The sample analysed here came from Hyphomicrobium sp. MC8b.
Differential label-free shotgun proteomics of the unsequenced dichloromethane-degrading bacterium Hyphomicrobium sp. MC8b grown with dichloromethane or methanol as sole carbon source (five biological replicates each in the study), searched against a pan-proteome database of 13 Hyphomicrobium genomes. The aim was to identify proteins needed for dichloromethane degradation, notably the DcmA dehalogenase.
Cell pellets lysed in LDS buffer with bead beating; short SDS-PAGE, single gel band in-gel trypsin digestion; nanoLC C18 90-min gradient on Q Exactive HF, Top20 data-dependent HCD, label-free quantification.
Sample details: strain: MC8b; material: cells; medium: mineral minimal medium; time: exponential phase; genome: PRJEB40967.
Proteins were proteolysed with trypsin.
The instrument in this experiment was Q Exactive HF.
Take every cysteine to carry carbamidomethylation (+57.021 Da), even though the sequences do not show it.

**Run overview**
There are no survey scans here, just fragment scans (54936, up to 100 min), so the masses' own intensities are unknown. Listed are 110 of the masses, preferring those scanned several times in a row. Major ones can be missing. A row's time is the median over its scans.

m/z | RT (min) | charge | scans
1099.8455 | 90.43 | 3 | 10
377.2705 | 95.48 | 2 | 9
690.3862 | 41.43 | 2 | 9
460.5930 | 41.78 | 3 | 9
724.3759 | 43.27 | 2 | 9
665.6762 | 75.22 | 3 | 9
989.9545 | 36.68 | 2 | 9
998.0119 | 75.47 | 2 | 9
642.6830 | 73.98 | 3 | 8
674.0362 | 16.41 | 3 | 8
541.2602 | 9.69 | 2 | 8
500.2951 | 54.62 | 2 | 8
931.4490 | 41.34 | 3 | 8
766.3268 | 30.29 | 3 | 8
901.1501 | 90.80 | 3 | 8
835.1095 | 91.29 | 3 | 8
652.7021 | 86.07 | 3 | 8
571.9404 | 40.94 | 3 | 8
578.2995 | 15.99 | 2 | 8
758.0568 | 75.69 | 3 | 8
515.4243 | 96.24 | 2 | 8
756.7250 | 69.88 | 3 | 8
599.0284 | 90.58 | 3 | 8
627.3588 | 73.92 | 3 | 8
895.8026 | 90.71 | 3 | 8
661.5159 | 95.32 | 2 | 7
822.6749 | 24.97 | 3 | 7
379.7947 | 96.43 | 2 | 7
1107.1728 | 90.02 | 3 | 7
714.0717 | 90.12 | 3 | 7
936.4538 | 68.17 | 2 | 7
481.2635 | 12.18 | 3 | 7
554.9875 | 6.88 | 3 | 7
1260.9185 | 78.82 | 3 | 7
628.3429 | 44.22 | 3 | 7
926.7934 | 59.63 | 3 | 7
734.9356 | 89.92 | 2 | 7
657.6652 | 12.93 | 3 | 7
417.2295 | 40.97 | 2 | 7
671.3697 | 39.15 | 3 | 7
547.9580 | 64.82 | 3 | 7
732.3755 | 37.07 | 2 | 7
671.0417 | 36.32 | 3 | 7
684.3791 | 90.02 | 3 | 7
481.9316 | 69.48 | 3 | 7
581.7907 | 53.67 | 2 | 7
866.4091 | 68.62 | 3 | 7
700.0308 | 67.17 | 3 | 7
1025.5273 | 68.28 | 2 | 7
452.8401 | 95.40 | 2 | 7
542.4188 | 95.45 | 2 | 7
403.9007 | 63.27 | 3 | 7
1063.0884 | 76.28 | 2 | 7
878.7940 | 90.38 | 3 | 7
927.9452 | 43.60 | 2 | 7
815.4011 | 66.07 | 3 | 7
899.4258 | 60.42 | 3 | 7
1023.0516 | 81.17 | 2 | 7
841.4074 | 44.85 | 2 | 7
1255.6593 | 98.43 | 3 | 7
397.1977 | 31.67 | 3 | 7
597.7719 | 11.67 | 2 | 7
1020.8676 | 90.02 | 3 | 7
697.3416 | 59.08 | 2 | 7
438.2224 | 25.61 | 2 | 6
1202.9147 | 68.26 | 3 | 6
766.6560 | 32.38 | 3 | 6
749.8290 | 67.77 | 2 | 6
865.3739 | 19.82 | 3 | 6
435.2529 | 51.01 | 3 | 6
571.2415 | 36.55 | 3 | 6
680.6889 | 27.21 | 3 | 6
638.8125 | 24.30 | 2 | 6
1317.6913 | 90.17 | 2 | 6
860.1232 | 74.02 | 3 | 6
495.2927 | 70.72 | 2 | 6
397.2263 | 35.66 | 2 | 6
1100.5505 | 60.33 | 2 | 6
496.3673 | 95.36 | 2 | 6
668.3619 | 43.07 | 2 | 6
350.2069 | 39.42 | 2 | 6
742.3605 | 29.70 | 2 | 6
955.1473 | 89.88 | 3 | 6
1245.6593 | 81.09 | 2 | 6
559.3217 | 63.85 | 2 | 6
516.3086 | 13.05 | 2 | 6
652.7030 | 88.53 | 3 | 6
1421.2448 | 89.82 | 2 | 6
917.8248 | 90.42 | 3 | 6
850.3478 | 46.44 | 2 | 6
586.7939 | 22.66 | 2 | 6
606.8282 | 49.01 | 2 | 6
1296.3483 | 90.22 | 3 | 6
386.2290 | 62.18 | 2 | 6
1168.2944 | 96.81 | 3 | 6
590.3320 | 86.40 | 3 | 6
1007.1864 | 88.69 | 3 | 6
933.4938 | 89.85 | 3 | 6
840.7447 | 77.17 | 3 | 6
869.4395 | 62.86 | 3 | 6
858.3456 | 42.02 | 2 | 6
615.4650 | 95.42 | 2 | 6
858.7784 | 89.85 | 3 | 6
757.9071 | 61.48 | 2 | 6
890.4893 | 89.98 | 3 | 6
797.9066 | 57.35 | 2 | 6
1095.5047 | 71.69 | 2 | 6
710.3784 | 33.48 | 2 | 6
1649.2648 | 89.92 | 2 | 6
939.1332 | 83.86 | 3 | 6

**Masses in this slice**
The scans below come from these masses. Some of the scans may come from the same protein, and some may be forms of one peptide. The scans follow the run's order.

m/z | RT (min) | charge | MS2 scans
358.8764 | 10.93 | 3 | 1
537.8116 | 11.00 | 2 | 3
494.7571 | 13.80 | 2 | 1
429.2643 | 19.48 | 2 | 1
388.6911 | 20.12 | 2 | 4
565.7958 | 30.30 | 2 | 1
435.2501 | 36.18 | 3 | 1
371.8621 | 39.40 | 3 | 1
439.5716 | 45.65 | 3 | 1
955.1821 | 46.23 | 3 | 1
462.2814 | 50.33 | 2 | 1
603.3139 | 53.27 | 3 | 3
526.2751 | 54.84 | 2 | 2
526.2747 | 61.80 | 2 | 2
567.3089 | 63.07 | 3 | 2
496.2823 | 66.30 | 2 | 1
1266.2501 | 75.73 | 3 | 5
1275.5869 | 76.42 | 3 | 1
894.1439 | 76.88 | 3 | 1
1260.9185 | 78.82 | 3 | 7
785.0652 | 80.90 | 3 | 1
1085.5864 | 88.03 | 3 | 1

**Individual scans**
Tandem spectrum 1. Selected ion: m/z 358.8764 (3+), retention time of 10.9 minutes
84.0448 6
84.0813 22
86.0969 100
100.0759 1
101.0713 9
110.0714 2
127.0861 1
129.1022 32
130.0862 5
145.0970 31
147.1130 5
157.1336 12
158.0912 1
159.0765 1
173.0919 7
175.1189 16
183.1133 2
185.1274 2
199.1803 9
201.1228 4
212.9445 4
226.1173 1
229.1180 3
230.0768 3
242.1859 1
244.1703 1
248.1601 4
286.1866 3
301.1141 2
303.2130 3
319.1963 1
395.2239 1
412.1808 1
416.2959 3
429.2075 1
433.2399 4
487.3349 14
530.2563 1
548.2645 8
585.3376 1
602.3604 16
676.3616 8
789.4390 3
Interpretation: TAIIKDNATK, probability 99%
Protein: Small ribosomal subunit protein uS15 (rpsO, N0BCP3, Hyphomicrobium denitrificans)
Fragment matches: 84.0813 imm. K-NH3, 86.0969 imm. L/I, 129.1022 y1-H2O, 130.0862 y1-NH3, 145.0970 a2, 147.1130 y1, 157.1336 AI-CO internal, 173.0919 b2, 185.1274 AI internal, 230.0768 DN internal, 242.1859 IK internal, 248.1601 y2, 301.1141 DNA internal, 319.1963 y3, 395.2239 y7²⁺, 429.2075 KDNA internal, 433.2399 y4, 530.2563 y5-H2O, 548.2645 y5, 676.3616 y6, 789.4390 y7

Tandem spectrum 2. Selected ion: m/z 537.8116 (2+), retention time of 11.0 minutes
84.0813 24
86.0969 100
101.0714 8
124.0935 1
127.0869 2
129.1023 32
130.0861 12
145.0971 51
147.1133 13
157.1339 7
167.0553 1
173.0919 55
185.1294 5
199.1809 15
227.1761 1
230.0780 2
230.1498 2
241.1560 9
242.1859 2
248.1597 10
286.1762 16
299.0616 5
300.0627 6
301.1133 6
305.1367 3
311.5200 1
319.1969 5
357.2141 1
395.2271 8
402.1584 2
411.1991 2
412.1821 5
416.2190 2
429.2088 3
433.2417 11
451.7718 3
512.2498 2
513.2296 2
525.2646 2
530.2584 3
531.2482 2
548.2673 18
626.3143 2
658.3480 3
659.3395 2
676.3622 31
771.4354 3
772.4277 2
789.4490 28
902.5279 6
Same neutral mass as scan 1, in a different charge state and at about the same time. The peaks in common include that scan's y1, y2, y3, y4, y5, y6, y7 and y7²⁺.
Interpretation: TAIIKDNATK, probability 99%
Protein: Small ribosomal subunit protein uS15 (rpsO, N0BCP3, Hyphomicrobium denitrificans)
Fragment matches: 84.0813 imm. K-NH3, 86.0969 imm. L/I, 129.1023 y1-H2O, 130.0861 y1-NH3, 145.0971 a2, 147.1133 y1, 157.1339 AI-CO internal, 173.0919 b2, 185.1294 AI internal, 199.1809 II-CO internal, 227.1761 II internal, 230.0780 DN internal, 230.1498 y2-H2O, 242.1859 IK internal, 248.1597 y2, 286.1762 b3, 301.1133 DNA internal, 319.1969 y3, 357.2141 IKD internal, 395.2271 y7²⁺, 416.2190 y4-NH3, 429.2088 KDNA internal, 433.2417 y4, 451.7718 y8²⁺, 530.2584 y5-H2O, 531.2482 y5-NH3, 548.2673 y5, 658.3480 y6-H2O, 659.3395 y6-NH3, 676.3622 y6, 771.4354 y7-H2O, 772.4277 y7-NH3, 789.4490 y7, 902.5279 y8

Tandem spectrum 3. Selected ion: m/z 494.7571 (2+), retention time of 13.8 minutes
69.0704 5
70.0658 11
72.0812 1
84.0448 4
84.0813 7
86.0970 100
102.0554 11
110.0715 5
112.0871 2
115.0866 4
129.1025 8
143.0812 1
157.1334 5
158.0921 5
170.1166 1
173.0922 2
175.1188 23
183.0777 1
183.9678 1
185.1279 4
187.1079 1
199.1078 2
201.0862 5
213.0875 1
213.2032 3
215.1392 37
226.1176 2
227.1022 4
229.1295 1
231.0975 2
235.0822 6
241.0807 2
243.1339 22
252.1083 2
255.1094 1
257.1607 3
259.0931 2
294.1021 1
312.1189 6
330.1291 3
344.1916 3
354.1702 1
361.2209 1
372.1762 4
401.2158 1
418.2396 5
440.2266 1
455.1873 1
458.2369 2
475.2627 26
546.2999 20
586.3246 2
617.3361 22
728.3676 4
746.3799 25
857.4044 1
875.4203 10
Interpretation: IEETNLNR, probability 65%
Protein: ThiF family protein (HYPDE_26808, N0B4B8, Hyphomicrobium denitrificans), if the peptide is right
Fragment matches: 84.0448 imm. E-H2O, 86.0970 imm. L/I, 102.0554 imm. E, 112.0871 imm. R-NH3, 158.0921 y1-NH3, 175.1188 y1, 213.0875 ET-H2O internal, 215.1392 a2, 231.0975 ET internal, 241.0807 EE-H2O internal, 243.1339 b2, 259.0931 EE internal, 372.1762 b3, 617.3361 y5, 728.3676 y6-H2O, 746.3799 y6, 857.4044 y7-H2O, 875.4203 y7

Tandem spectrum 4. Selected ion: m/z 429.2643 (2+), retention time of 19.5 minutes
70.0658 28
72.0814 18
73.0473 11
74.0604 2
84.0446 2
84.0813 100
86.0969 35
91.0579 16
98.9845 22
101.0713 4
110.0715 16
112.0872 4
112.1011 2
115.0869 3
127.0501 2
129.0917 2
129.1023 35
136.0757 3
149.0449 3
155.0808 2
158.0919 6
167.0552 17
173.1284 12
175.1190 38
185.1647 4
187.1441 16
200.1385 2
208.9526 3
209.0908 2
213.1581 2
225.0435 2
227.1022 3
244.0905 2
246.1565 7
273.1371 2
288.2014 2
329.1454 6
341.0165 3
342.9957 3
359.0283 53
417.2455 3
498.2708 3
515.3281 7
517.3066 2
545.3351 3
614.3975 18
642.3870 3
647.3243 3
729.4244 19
Interpretation: KDVNLIR, probability 98%
Protein: Outer membrane lipoprotein-sorting protein (SAMN04488557_3295, A0A1I7NSP5, Hyphomicrobium facile)
Fragment matches: 72.0814 imm. V, 84.0813 imm. K-NH3, 86.0969 imm. L/I, 112.0872 imm. R-NH3, 158.0919 y1-NH3, 175.1190 y1, 227.1022 b2-NH3, 288.2014 y2, 329.1454 DVN internal, 515.3281 y4, 614.3975 y5, 729.4244 y6

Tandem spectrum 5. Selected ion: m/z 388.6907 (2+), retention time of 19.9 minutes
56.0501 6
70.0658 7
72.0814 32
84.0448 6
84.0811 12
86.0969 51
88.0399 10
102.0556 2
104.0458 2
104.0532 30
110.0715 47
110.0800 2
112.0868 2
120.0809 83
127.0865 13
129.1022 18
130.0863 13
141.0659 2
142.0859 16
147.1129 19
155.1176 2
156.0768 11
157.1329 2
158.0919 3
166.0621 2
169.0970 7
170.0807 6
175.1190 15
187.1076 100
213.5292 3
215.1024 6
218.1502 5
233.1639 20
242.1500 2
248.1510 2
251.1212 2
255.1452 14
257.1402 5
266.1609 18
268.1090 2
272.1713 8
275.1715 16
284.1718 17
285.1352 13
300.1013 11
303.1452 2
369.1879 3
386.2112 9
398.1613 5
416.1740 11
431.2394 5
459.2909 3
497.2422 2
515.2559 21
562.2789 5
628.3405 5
Interpretation: unassigned

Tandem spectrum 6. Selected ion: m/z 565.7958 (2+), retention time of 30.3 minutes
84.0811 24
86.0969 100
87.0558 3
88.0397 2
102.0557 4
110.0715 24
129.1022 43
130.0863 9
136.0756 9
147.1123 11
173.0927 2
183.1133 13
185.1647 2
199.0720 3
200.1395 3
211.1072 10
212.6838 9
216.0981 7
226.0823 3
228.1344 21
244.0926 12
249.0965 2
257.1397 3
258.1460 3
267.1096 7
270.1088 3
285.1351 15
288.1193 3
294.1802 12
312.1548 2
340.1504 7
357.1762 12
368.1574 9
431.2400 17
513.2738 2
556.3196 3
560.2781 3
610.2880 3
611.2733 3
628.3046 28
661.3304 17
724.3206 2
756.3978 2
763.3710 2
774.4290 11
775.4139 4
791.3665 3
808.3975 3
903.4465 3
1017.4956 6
Interpretation: INELTEHFK, probability 99%
Protein: Small ribosomal subunit protein uS15 (rpsO, N0BCP3, Hyphomicrobium denitrificans)
Fragment matches: 84.0811 imm. K-NH3, 86.0969 imm. L/I, 87.0558 imm. N, 102.0557 imm. E, 110.0715 imm. H, 129.1022 y1-H2O, 130.0863 y1-NH3, 147.1123 y1, 200.1395 a2, 211.1072 b2-NH3, 216.0981 NE-CO internal, 226.0823 NE-H2O internal, 228.1344 b2, 244.0926 NE internal, 249.0965 EH-H2O internal, 257.1397 HF-CO internal, 267.1096 EH internal, 285.1351 HF internal, 294.1802 y2, 340.1504 b3-NH3, 357.1762 b3, 368.1574 TEH internal, 431.2400 y3, 560.2781 y4, 661.3304 y5, 756.3978 y6-H2O, 903.4465 y7, 1017.4956 y8

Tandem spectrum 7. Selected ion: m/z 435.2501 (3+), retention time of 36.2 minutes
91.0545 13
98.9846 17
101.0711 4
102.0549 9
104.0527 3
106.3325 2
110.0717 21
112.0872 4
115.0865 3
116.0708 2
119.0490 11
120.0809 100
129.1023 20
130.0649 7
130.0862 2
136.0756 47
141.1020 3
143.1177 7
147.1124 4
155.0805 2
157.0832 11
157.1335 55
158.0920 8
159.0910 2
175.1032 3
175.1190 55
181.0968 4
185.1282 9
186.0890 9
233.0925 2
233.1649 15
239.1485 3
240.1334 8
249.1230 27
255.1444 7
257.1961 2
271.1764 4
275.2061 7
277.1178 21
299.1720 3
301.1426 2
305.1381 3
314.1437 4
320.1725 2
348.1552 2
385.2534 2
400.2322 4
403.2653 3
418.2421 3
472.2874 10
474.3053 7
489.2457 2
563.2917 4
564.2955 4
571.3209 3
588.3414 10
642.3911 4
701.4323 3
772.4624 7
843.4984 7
Interpretation: AIFEAAINAQKK, probability 99%
Fragment matches: 101.0711 imm. Q, 102.0549 imm. E, 120.0809 imm. F, 129.1023 y1-H2O, 130.0862 y1-NH3, 147.1124 y1, 157.1335 a2, 185.1282 b2, 257.1961 y2-H2O, 275.2061 y2, 299.1720 AIN internal, 314.1437 NAQ internal, 348.1552 FEA internal, 385.2534 y3-H2O, 403.2653 y3, 474.3053 y4, 571.3209 y5-NH3, 588.3414 y5, 701.4323 y6, 772.4624 y7, 843.4984 y8

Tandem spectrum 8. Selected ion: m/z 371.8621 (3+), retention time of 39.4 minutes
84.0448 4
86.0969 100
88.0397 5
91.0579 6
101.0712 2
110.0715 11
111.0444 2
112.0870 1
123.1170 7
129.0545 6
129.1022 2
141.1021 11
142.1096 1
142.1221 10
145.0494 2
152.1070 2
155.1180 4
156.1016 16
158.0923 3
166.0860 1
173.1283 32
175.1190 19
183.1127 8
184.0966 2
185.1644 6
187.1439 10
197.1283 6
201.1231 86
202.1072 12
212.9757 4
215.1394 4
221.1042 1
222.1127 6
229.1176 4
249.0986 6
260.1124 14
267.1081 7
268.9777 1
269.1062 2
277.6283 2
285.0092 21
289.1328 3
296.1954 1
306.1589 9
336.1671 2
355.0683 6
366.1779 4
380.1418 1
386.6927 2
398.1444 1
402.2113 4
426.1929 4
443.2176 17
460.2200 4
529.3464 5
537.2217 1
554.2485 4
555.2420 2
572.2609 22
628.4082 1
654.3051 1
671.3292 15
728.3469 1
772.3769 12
Interpretation: no peptide assigned

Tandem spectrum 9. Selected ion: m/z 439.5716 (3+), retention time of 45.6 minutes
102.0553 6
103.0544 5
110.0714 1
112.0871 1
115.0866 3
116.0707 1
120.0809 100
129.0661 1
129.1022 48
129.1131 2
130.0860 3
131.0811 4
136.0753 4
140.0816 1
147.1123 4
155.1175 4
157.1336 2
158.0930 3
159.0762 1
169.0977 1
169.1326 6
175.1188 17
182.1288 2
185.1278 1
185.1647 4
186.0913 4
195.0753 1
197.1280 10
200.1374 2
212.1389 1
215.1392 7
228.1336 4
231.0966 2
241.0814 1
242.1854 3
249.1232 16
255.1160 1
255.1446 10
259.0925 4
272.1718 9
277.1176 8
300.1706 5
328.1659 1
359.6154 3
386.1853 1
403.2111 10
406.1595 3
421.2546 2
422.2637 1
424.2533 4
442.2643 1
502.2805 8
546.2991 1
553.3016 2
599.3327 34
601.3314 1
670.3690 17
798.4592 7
Interpretation: FEEIKAPVMPR, probability 99%
Protein: Methyltransferase domain-containing protein (SAMN04488557_3936, A0A1I7NW62, Hyphomicrobium facile)
Fragment matches: 102.0553 imm. E, 112.0871 imm. R-NH3, 120.0809 imm. F, 129.1131 imm. R, 158.0930 y1-NH3, 169.0977 AP internal, 169.1326 PV-CO internal, 175.1188 y1, 197.1280 PV internal, 200.1374 KA internal, 231.0966 EE-CO internal, 241.0814 EE-H2O internal, 242.1854 IK internal, 249.1232 a2, 255.1446 y2-NH3, 259.0925 EE internal, 272.1718 y2, 277.1176 b2, 300.1706 y5²⁺, 328.1659 PVM internal, 386.1853 y3-NH3, 403.2111 y3, 406.1595 b3, 442.2643 EIKA internal, 502.2805 y4, 599.3327 y5, 670.3690 y6, 798.4592 y7

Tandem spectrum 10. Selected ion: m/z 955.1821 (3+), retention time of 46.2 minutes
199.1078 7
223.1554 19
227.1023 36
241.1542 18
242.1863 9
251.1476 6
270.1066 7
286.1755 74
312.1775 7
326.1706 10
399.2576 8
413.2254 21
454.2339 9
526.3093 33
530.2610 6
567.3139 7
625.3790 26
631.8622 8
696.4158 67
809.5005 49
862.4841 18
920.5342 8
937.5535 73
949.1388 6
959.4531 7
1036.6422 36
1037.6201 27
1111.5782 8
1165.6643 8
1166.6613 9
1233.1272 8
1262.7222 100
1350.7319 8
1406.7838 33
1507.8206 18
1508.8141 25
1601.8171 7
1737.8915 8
Interpretation: TAIIKDNATKANDTGSPEVQIAVLTHR, probability 99%
Protein: Small ribosomal subunit protein uS15 (rpsO, N0BCP3, Hyphomicrobium denitrificans)
Fragment matches: 199.1078 PE-CO internal, 227.1023 PE internal, 242.1863 IK internal, 286.1755 b3, 312.1775 y2, 326.1706 PEV internal, 399.2576 b4, 413.2254 y3, 526.3093 y4, 567.3139 PEVQI internal, 625.3790 y5, 631.8622 y11²⁺, 696.4158 y6, 809.5005 y7, 920.5342 y8-NH3, 937.5535 y8, 1036.6422 y9, 1111.5782 y21²⁺, 1165.6643 y10, 1166.6613 y10 M+1, 1233.1272 y23²⁺, 1262.7222 y11, 1406.7838 y13, 1507.8206 y14, 1508.8141 y14 M+1, 1601.8171 b16

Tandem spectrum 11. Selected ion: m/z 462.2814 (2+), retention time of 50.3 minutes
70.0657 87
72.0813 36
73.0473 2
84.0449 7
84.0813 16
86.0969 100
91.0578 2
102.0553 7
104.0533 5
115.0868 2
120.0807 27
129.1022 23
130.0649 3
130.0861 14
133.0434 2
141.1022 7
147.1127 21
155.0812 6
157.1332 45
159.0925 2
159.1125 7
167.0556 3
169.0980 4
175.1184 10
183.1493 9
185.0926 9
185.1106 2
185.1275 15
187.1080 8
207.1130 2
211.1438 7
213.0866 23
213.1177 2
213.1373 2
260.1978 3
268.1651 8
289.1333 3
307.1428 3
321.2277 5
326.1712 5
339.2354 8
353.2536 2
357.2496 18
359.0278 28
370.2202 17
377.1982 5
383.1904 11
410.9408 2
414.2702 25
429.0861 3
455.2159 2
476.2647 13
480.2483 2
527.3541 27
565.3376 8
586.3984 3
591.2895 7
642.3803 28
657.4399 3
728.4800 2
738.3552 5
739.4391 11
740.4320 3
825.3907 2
Interpretation: LAPDLGPLK, probability 99%
Protein: Methyltransferase domain-containing protein (SAMN04488557_3936, A0A1I7NW62, Hyphomicrobium facile)
Fragment matches: 70.0657 imm. P, 84.0813 imm. K-NH3, 86.0969 imm. L/I, 129.1022 y1-H2O, 130.0861 y1-NH3, 141.1022 AP-CO internal, 147.1127 y1, 155.0812 GP internal, 157.1332 a2, 169.0980 AP internal, 183.1493 PL-CO internal, 185.0926 PD-CO internal, 185.1275 b2, 211.1438 PL internal, 213.0866 PD internal, 260.1978 y2, 268.1651 LGP internal, 326.1712 PDL internal, 339.2354 y3-H2O, 357.2496 y3, 370.2202 y7²⁺, 383.1904 PDLG internal, 414.2702 y4, 527.3541 y5, 642.3803 y6, 739.4391 y7
Probably co-isolated: VSFDVAMR (2+), giving 175.1184 y1, 187.1080 b2, 377.1982 y3, 476.2647 y4, 591.2895 y5, 738.3552 y6, 825.3907 y7

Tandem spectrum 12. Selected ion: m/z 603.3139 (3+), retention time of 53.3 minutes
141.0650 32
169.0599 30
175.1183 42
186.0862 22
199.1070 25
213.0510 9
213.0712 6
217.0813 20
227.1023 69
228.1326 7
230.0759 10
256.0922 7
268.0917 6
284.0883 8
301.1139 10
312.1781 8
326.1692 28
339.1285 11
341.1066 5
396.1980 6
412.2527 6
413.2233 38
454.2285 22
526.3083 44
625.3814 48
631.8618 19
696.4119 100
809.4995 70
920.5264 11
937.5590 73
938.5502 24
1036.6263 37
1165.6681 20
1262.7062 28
Against scan 10, this peptide measures about 1055.60 Da lighter. Shared peaks include that scan's y5, y6, y7, y8, y9, y10, y11 and y11²⁺.
Interpretation: ANDTGSPEVQIAVLTHR, probability 99%
Protein: Small ribosomal subunit protein uS15 (rpsO, N0BCP3, Hyphomicrobium denitrificans)
Fragment matches: 169.0599 b2-NH3, 175.1183 y1, 186.0862 b2, 199.1070 PE-CO internal, 217.0813 DT internal, 227.1023 PE internal, 228.1326 VQ internal, 230.0759 ND internal, 284.0883 b3-NH3, 301.1139 b3, 312.1781 y2, 326.1692 PEV internal, 396.1980 y3-NH3, 412.2527 VQIA internal, 413.2233 y3, 454.2285 PEVQ internal, 526.3083 y4, 625.3814 y5, 631.8618 y11²⁺, 696.4119 y6, 809.4995 y7, 920.5264 y8-NH3, 937.5590 y8, 1036.6263 y9, 1165.6681 y10, 1262.7062 y11

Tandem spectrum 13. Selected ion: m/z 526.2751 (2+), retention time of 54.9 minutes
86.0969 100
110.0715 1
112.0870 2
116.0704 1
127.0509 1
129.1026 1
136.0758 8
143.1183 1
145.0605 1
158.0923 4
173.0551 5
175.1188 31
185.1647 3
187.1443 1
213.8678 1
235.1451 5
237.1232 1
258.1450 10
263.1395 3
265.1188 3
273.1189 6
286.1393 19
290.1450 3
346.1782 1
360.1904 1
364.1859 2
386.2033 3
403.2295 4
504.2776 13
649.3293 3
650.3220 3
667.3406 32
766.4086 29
Interpretation: SAVDYLLDR, probability 50%
Protein: Uncharacterized protein (HYPDE_27748, N0B171, Hyphomicrobium denitrificans), if the peptide is right
Fragment matches: 86.0969 imm. L/I, 112.0870 imm. R-NH3, 136.0758 imm. Y, 158.0923 y1-NH3, 175.1188 y1, 258.1450 b3, 273.1189 y2-NH3, 286.1393 AVD internal, 290.1450 y2, 386.2033 y3-NH3, 403.2295 y3

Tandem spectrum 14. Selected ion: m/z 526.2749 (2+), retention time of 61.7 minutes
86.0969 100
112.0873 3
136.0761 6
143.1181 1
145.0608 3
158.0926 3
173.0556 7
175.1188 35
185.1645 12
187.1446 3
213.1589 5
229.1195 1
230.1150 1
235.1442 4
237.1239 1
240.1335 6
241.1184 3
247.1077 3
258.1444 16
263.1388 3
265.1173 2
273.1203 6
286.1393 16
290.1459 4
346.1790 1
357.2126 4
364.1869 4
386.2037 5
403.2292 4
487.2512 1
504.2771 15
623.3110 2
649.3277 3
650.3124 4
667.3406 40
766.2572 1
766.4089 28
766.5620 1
Interpretation: SAVDYLLDR, probability 35%
Protein: Uncharacterized protein (HYPDE_27748, N0B171, Hyphomicrobium denitrificans), if the peptide is right
Fragment matches: 86.0969 imm. L/I, 112.0873 imm. R-NH3, 136.0761 imm. Y, 158.0926 y1-NH3, 175.1188 y1, 229.1195 LD internal, 240.1335 b3-H2O, 258.1444 b3, 273.1203 y2-NH3, 286.1393 AVD internal, 290.1459 y2, 386.2037 y3-NH3, 403.2292 y3

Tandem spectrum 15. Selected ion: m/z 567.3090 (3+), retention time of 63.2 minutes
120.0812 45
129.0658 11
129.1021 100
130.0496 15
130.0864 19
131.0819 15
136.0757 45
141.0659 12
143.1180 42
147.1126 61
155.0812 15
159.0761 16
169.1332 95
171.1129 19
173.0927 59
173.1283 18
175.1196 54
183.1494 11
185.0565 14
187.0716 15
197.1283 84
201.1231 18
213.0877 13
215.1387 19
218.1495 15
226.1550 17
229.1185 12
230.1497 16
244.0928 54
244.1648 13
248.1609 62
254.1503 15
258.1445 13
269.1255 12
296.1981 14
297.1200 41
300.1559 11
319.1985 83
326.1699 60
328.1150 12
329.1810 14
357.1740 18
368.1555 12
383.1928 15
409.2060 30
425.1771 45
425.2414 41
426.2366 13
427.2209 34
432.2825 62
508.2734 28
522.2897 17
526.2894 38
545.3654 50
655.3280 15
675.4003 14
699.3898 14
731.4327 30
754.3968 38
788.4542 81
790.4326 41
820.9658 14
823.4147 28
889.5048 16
Interpretation: LDPVGSEDVITISLNK, probability 60%
Protein: Uncharacterized protein (HYPDE_26618, N0B0Q1, Hyphomicrobium denitrificans), if the peptide is right
Fragment matches: 129.1021 y1-H2O, 130.0864 y1-NH3, 131.0819 y2²⁺, 147.1126 y1, 201.1231 a2, 229.1185 b2, 326.1699 b3, 425.2414 b4, 675.4003 y6

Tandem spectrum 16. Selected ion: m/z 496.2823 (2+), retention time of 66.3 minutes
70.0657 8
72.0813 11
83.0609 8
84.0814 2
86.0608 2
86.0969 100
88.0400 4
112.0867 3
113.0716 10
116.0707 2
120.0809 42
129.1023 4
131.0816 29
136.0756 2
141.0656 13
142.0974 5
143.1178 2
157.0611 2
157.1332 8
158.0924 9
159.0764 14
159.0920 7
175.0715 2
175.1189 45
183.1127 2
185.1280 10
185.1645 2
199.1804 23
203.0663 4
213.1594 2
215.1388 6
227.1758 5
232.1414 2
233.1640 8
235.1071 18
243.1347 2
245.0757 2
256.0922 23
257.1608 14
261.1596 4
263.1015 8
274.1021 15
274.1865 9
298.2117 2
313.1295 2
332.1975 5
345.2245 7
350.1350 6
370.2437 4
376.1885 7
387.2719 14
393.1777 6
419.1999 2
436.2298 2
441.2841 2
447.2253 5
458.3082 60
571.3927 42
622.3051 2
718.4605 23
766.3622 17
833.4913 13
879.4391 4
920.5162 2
Interpretation: ASDFLAIVR, probability 99%
Protein: Triosephosphate isomerase (tpiA, A0A1I7NW68, Hyphomicrobium facile)
Fragment matches: 72.0813 imm. V, 86.0969 imm. L/I, 88.0400 imm. D, 112.0867 imm. R-NH3, 120.0809 imm. F, 131.0816 a2, 141.0656 b2-H2O, 157.1332 LA-CO internal, 158.0924 y1-NH3, 159.0764 b2, 175.0715 SD-CO internal, 175.1189 y1, 185.1280 LA internal, 185.1645 IV-CO internal, 203.0663 SD internal, 213.1594 IV internal, 233.1640 FL-CO internal, 235.1071 DF-CO internal, 256.0922 b3-H2O, 257.1608 y2-NH3, 261.1596 FL internal, 263.1015 DF internal, 274.1021 b3, 274.1865 y2, 298.2117 LAI internal, 332.1975 FLA internal, 350.1350 SDF internal, 370.2437 y3-NH3, 376.1885 DFL internal, 387.2719 y3, 441.2841 y4-NH3, 447.2253 DFLA internal, 458.3082 y4, 571.3927 y5, 718.4605 y6, 833.4913 y7, 920.5162 y8

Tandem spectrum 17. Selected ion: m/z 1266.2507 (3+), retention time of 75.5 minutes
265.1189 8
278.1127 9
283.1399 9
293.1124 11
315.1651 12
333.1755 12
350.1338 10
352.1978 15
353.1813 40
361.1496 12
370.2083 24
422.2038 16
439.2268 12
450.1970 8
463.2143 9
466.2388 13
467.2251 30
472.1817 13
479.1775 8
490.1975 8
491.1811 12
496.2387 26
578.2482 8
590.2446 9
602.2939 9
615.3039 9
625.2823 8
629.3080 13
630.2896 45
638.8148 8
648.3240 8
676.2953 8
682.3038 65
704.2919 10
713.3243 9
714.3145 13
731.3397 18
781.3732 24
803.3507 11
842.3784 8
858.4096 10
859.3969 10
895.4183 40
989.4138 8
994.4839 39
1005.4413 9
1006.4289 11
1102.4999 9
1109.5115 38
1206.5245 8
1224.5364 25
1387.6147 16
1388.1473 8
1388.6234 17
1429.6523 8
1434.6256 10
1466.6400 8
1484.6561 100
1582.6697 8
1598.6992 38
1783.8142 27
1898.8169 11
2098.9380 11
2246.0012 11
Interpretation: NLQNYTQM[+15.9949]GGSLEVFSLDGKNPYDDVNVGEYEKG, probability 90%
Fragment matches: 265.1189 YT internal, 278.1127 NY internal, 293.1124 EY internal, 315.1651 y3-H2O, 333.1755 y3, 350.1338 GEY internal, 370.2083 VNVG internal, 479.1775 GEYE internal, 496.2387 y4, 590.2446 PYDDV internal, 625.2823 y5, 682.3038 y6, 704.2919 PYDDVN internal, 781.3732 y7, 895.4183 y8, 994.4839 y9, 1109.5115 y10, 1206.5245 y11-H2O, 1224.5364 y11, 1387.6147 y12, 1388.6234 y12 M+1, 1434.6256 b13-H2O, 1466.6400 y13-H2O, 1484.6561 y13, 1598.6992 y14, 1783.8142 y16, 2098.9380 y19, 2246.0012 y20

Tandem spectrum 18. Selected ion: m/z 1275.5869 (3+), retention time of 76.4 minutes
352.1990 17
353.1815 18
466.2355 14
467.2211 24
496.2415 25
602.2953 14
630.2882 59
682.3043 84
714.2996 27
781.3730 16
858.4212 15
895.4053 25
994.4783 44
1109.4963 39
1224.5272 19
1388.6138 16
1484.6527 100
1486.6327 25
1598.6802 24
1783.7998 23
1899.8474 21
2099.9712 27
Interpretation: no reliable match

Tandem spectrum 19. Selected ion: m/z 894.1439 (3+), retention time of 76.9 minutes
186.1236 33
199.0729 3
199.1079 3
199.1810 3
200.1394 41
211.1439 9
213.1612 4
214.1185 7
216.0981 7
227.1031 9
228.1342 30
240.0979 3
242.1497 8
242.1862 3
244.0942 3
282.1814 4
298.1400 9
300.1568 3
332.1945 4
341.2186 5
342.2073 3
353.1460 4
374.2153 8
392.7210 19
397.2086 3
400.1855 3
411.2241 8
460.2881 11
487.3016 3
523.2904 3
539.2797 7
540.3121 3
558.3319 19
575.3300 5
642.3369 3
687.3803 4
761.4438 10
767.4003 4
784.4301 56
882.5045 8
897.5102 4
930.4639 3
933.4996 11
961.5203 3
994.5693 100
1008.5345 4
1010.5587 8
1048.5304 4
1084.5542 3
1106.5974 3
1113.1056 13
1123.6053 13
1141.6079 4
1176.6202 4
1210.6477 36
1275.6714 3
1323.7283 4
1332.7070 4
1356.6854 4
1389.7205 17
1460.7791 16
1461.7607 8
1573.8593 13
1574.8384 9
Interpretation: no peptide assigned

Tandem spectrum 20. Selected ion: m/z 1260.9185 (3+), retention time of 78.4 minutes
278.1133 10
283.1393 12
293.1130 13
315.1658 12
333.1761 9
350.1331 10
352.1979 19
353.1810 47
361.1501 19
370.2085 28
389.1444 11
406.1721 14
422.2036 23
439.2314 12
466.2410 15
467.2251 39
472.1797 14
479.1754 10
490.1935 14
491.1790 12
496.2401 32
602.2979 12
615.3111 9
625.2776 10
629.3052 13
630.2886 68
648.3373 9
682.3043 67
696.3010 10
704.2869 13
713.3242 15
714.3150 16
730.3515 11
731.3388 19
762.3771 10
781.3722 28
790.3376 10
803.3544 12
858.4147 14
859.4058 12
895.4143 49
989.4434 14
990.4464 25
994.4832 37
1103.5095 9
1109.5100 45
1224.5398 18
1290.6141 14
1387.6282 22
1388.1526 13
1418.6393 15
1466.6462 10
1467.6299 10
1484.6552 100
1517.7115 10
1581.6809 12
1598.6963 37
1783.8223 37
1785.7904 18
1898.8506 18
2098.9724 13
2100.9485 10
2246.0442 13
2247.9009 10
Compared with scan 17, this peptide measures about 16.00 Da lighter. Shared peaks include that scan's y9, y10, y11, y13, y14, y16, y19 and y20.
Interpretation: NLQNYTQMGGSLEVFSLDGKNPYDDVNVGEYEKG, probability 90%
Fragment matches: 278.1133 NY internal, 293.1130 EY internal, 315.1658 y3-H2O, 333.1761 y3, 350.1331 GEY internal, 370.2085 VNVG internal, 406.1721 QNY internal, 479.1754 GEYE internal, 490.1935 NPYD internal, 491.1790 PYDD internal, 496.2401 y4, 625.2776 y5, 682.3043 y6, 704.2869 PYDDVN internal, 781.3722 y7, 895.4143 y8, 994.4832 y9, 1109.5100 y10, 1224.5398 y11, 1418.6393 b13-H2O, 1466.6462 y13-H2O, 1467.6299 y13-NH3, 1484.6552 y13, 1517.7115 b14-H2O, 1581.6809 y14-NH3, 1598.6963 y14, 1783.8223 y16, 1898.8506 y17, 2098.9724 y19, 2246.0442 y20

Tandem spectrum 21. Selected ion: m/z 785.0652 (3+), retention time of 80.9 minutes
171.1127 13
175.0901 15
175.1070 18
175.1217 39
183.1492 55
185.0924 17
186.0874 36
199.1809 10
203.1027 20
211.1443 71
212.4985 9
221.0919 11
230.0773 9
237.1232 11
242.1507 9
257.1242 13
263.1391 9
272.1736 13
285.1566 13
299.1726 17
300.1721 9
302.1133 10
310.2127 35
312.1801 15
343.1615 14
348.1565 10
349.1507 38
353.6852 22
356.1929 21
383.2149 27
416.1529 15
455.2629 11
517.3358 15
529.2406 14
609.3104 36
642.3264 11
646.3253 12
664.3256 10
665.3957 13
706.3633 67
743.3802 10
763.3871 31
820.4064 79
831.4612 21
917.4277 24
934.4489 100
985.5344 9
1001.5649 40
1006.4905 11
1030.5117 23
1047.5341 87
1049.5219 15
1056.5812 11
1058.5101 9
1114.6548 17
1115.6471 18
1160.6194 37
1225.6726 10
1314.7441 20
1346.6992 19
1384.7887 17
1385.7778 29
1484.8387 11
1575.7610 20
Interpretation: TTYGQIINDWLLNGGPPEAHR at M+1, probability 99%
Protein: Methyltransferase domain-containing protein (SAMN04488557_3936, A0A1I7NW62, Hyphomicrobium facile)
Fragment matches: 175.1070 a2, 175.1217 y1, 185.0924 b2-H2O, 186.0874 GQ internal, 203.1027 b2, 221.0919 YG internal, 230.0773 ND internal, 242.1507 QI internal, 272.1736 WL-CO internal, 285.1566 LNG internal, 299.1726 GQI internal, 300.1721 WL internal, 302.1133 DW internal, 312.1801 y2, 343.1615 IND internal, 348.1565 b3-H2O, 349.1507 YGQ internal, 353.6852 y6²⁺, 383.2149 y3, 529.2406 INDW internal, 609.3104 y5, 646.3253 b6-H2O, 664.3256 b6, 706.3633 y6, 763.3871 y7, 820.4064 y8, 917.4277 y9-NH3, 934.4489 y9, 1006.4905 b9, 1030.5117 y10-NH3, 1047.5341 y10, 1160.6194 y11, 1346.6992 y12, 1575.7610 y14

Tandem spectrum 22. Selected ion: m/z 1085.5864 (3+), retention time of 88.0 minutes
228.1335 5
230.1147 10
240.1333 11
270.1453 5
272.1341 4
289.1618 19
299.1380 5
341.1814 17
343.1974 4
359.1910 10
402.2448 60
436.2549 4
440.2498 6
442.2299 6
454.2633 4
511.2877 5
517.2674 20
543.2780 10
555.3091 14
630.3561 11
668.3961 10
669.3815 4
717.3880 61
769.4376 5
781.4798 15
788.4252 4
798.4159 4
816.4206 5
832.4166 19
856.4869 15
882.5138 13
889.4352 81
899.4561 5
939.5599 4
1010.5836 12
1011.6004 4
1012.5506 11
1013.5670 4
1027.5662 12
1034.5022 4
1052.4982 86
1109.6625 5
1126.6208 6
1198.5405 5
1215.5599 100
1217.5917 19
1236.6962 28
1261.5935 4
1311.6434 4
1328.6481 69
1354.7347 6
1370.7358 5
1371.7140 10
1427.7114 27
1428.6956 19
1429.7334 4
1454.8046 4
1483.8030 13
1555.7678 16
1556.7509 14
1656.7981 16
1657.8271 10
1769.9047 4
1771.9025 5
Interpretation: ASVVPTTLIVTRPDGVEQSRTVMNNQGLGGR at M+2, probability 55%
Fragment matches: 240.1333 b3-H2O, 272.1341 y3-NH3, 289.1618 y3, 402.2448 y4, 436.2549 b5-H2O, 442.2299 y5-NH3, 454.2633 b5, 555.3091 b6, 668.3961 b13²⁺, 717.3880 b14-NH3²⁺, 769.4376 b8, 882.5138 b9

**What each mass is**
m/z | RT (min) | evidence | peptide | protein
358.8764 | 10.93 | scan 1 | TAIIKDNATK | rpsO
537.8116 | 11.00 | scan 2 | TAIIKDNATK | rpsO
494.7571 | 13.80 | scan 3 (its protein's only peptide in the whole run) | IEETNLNR (uncertain) | ThiF family protein (N0B4B8), if the peptide is right (rests on one peptide)
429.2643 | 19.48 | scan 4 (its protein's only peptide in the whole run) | KDVNLIR | Outer membrane lipoprotein-sorting protein (A0A1I7NSP5) (rests on one peptide)
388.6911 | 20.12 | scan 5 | unassigned | -
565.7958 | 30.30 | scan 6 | INELTEHFK | rpsO
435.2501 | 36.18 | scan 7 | AIFEAAINAQKK | -
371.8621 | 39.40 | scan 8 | unassigned | -
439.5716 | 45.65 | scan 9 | FEEIKAPVMPR | Methyltransferase domain-containing protein (A0A1I7NW62)
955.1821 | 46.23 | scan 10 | TAIIKDNATKANDTGSPEVQIAVLTHR | rpsO
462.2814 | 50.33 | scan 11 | LAPDLGPLK | Methyltransferase domain-containing protein (A0A1I7NW62)
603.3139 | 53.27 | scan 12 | ANDTGSPEVQIAVLTHR | rpsO
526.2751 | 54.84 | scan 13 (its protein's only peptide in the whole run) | SAVDYLLDR (only a guess) | Uncharacterized protein (N0B171), if the peptide is right (rests on one peptide)
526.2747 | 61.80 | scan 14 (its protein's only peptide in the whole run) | SAVDYLLDR (only a guess) | Uncharacterized protein (N0B171), if the peptide is right (rests on one peptide)
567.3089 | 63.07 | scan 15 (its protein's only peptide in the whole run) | LDPVGSEDVITISLNK (uncertain) | Uncharacterized protein (N0B0Q1), if the peptide is right (rests on one peptide)
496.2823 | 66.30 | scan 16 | ASDFLAIVR | tpiA
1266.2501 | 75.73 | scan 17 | NLQNYTQM[+15.9949]GGSLEVFSLDGKNPYDDVNVGEYEKG | -
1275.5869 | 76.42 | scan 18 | unassigned | -
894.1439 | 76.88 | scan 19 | unassigned | -
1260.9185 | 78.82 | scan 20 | NLQNYTQMGGSLEVFSLDGKNPYDDVNVGEYEKG | -
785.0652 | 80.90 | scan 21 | TTYGQIINDWLLNGGPPEAHR at M+1 | Methyltransferase domain-containing protein (A0A1I7NW62)
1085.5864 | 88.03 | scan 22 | ASVVPTTLIVTRPDGVEQSRTVMNNQGLGGR at M+2 (uncertain) | -

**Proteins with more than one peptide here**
- Scans 1, 2, 6, 10 and 12: 4 peptides of Small ribosomal subunit protein uS15 (rpsO, N0BCP3, Hyphomicrobium denitrificans). These scans cover residues 13-48 of its 93 residues.
- Scans 9, 11 and 21: 3 peptides of Methyltransferase domain-containing protein (SAMN04488557_3936, A0A1I7NW62, Hyphomicrobium facile). These scans cover residues 164-174, 244-264 and 438-446 of its 465 residues.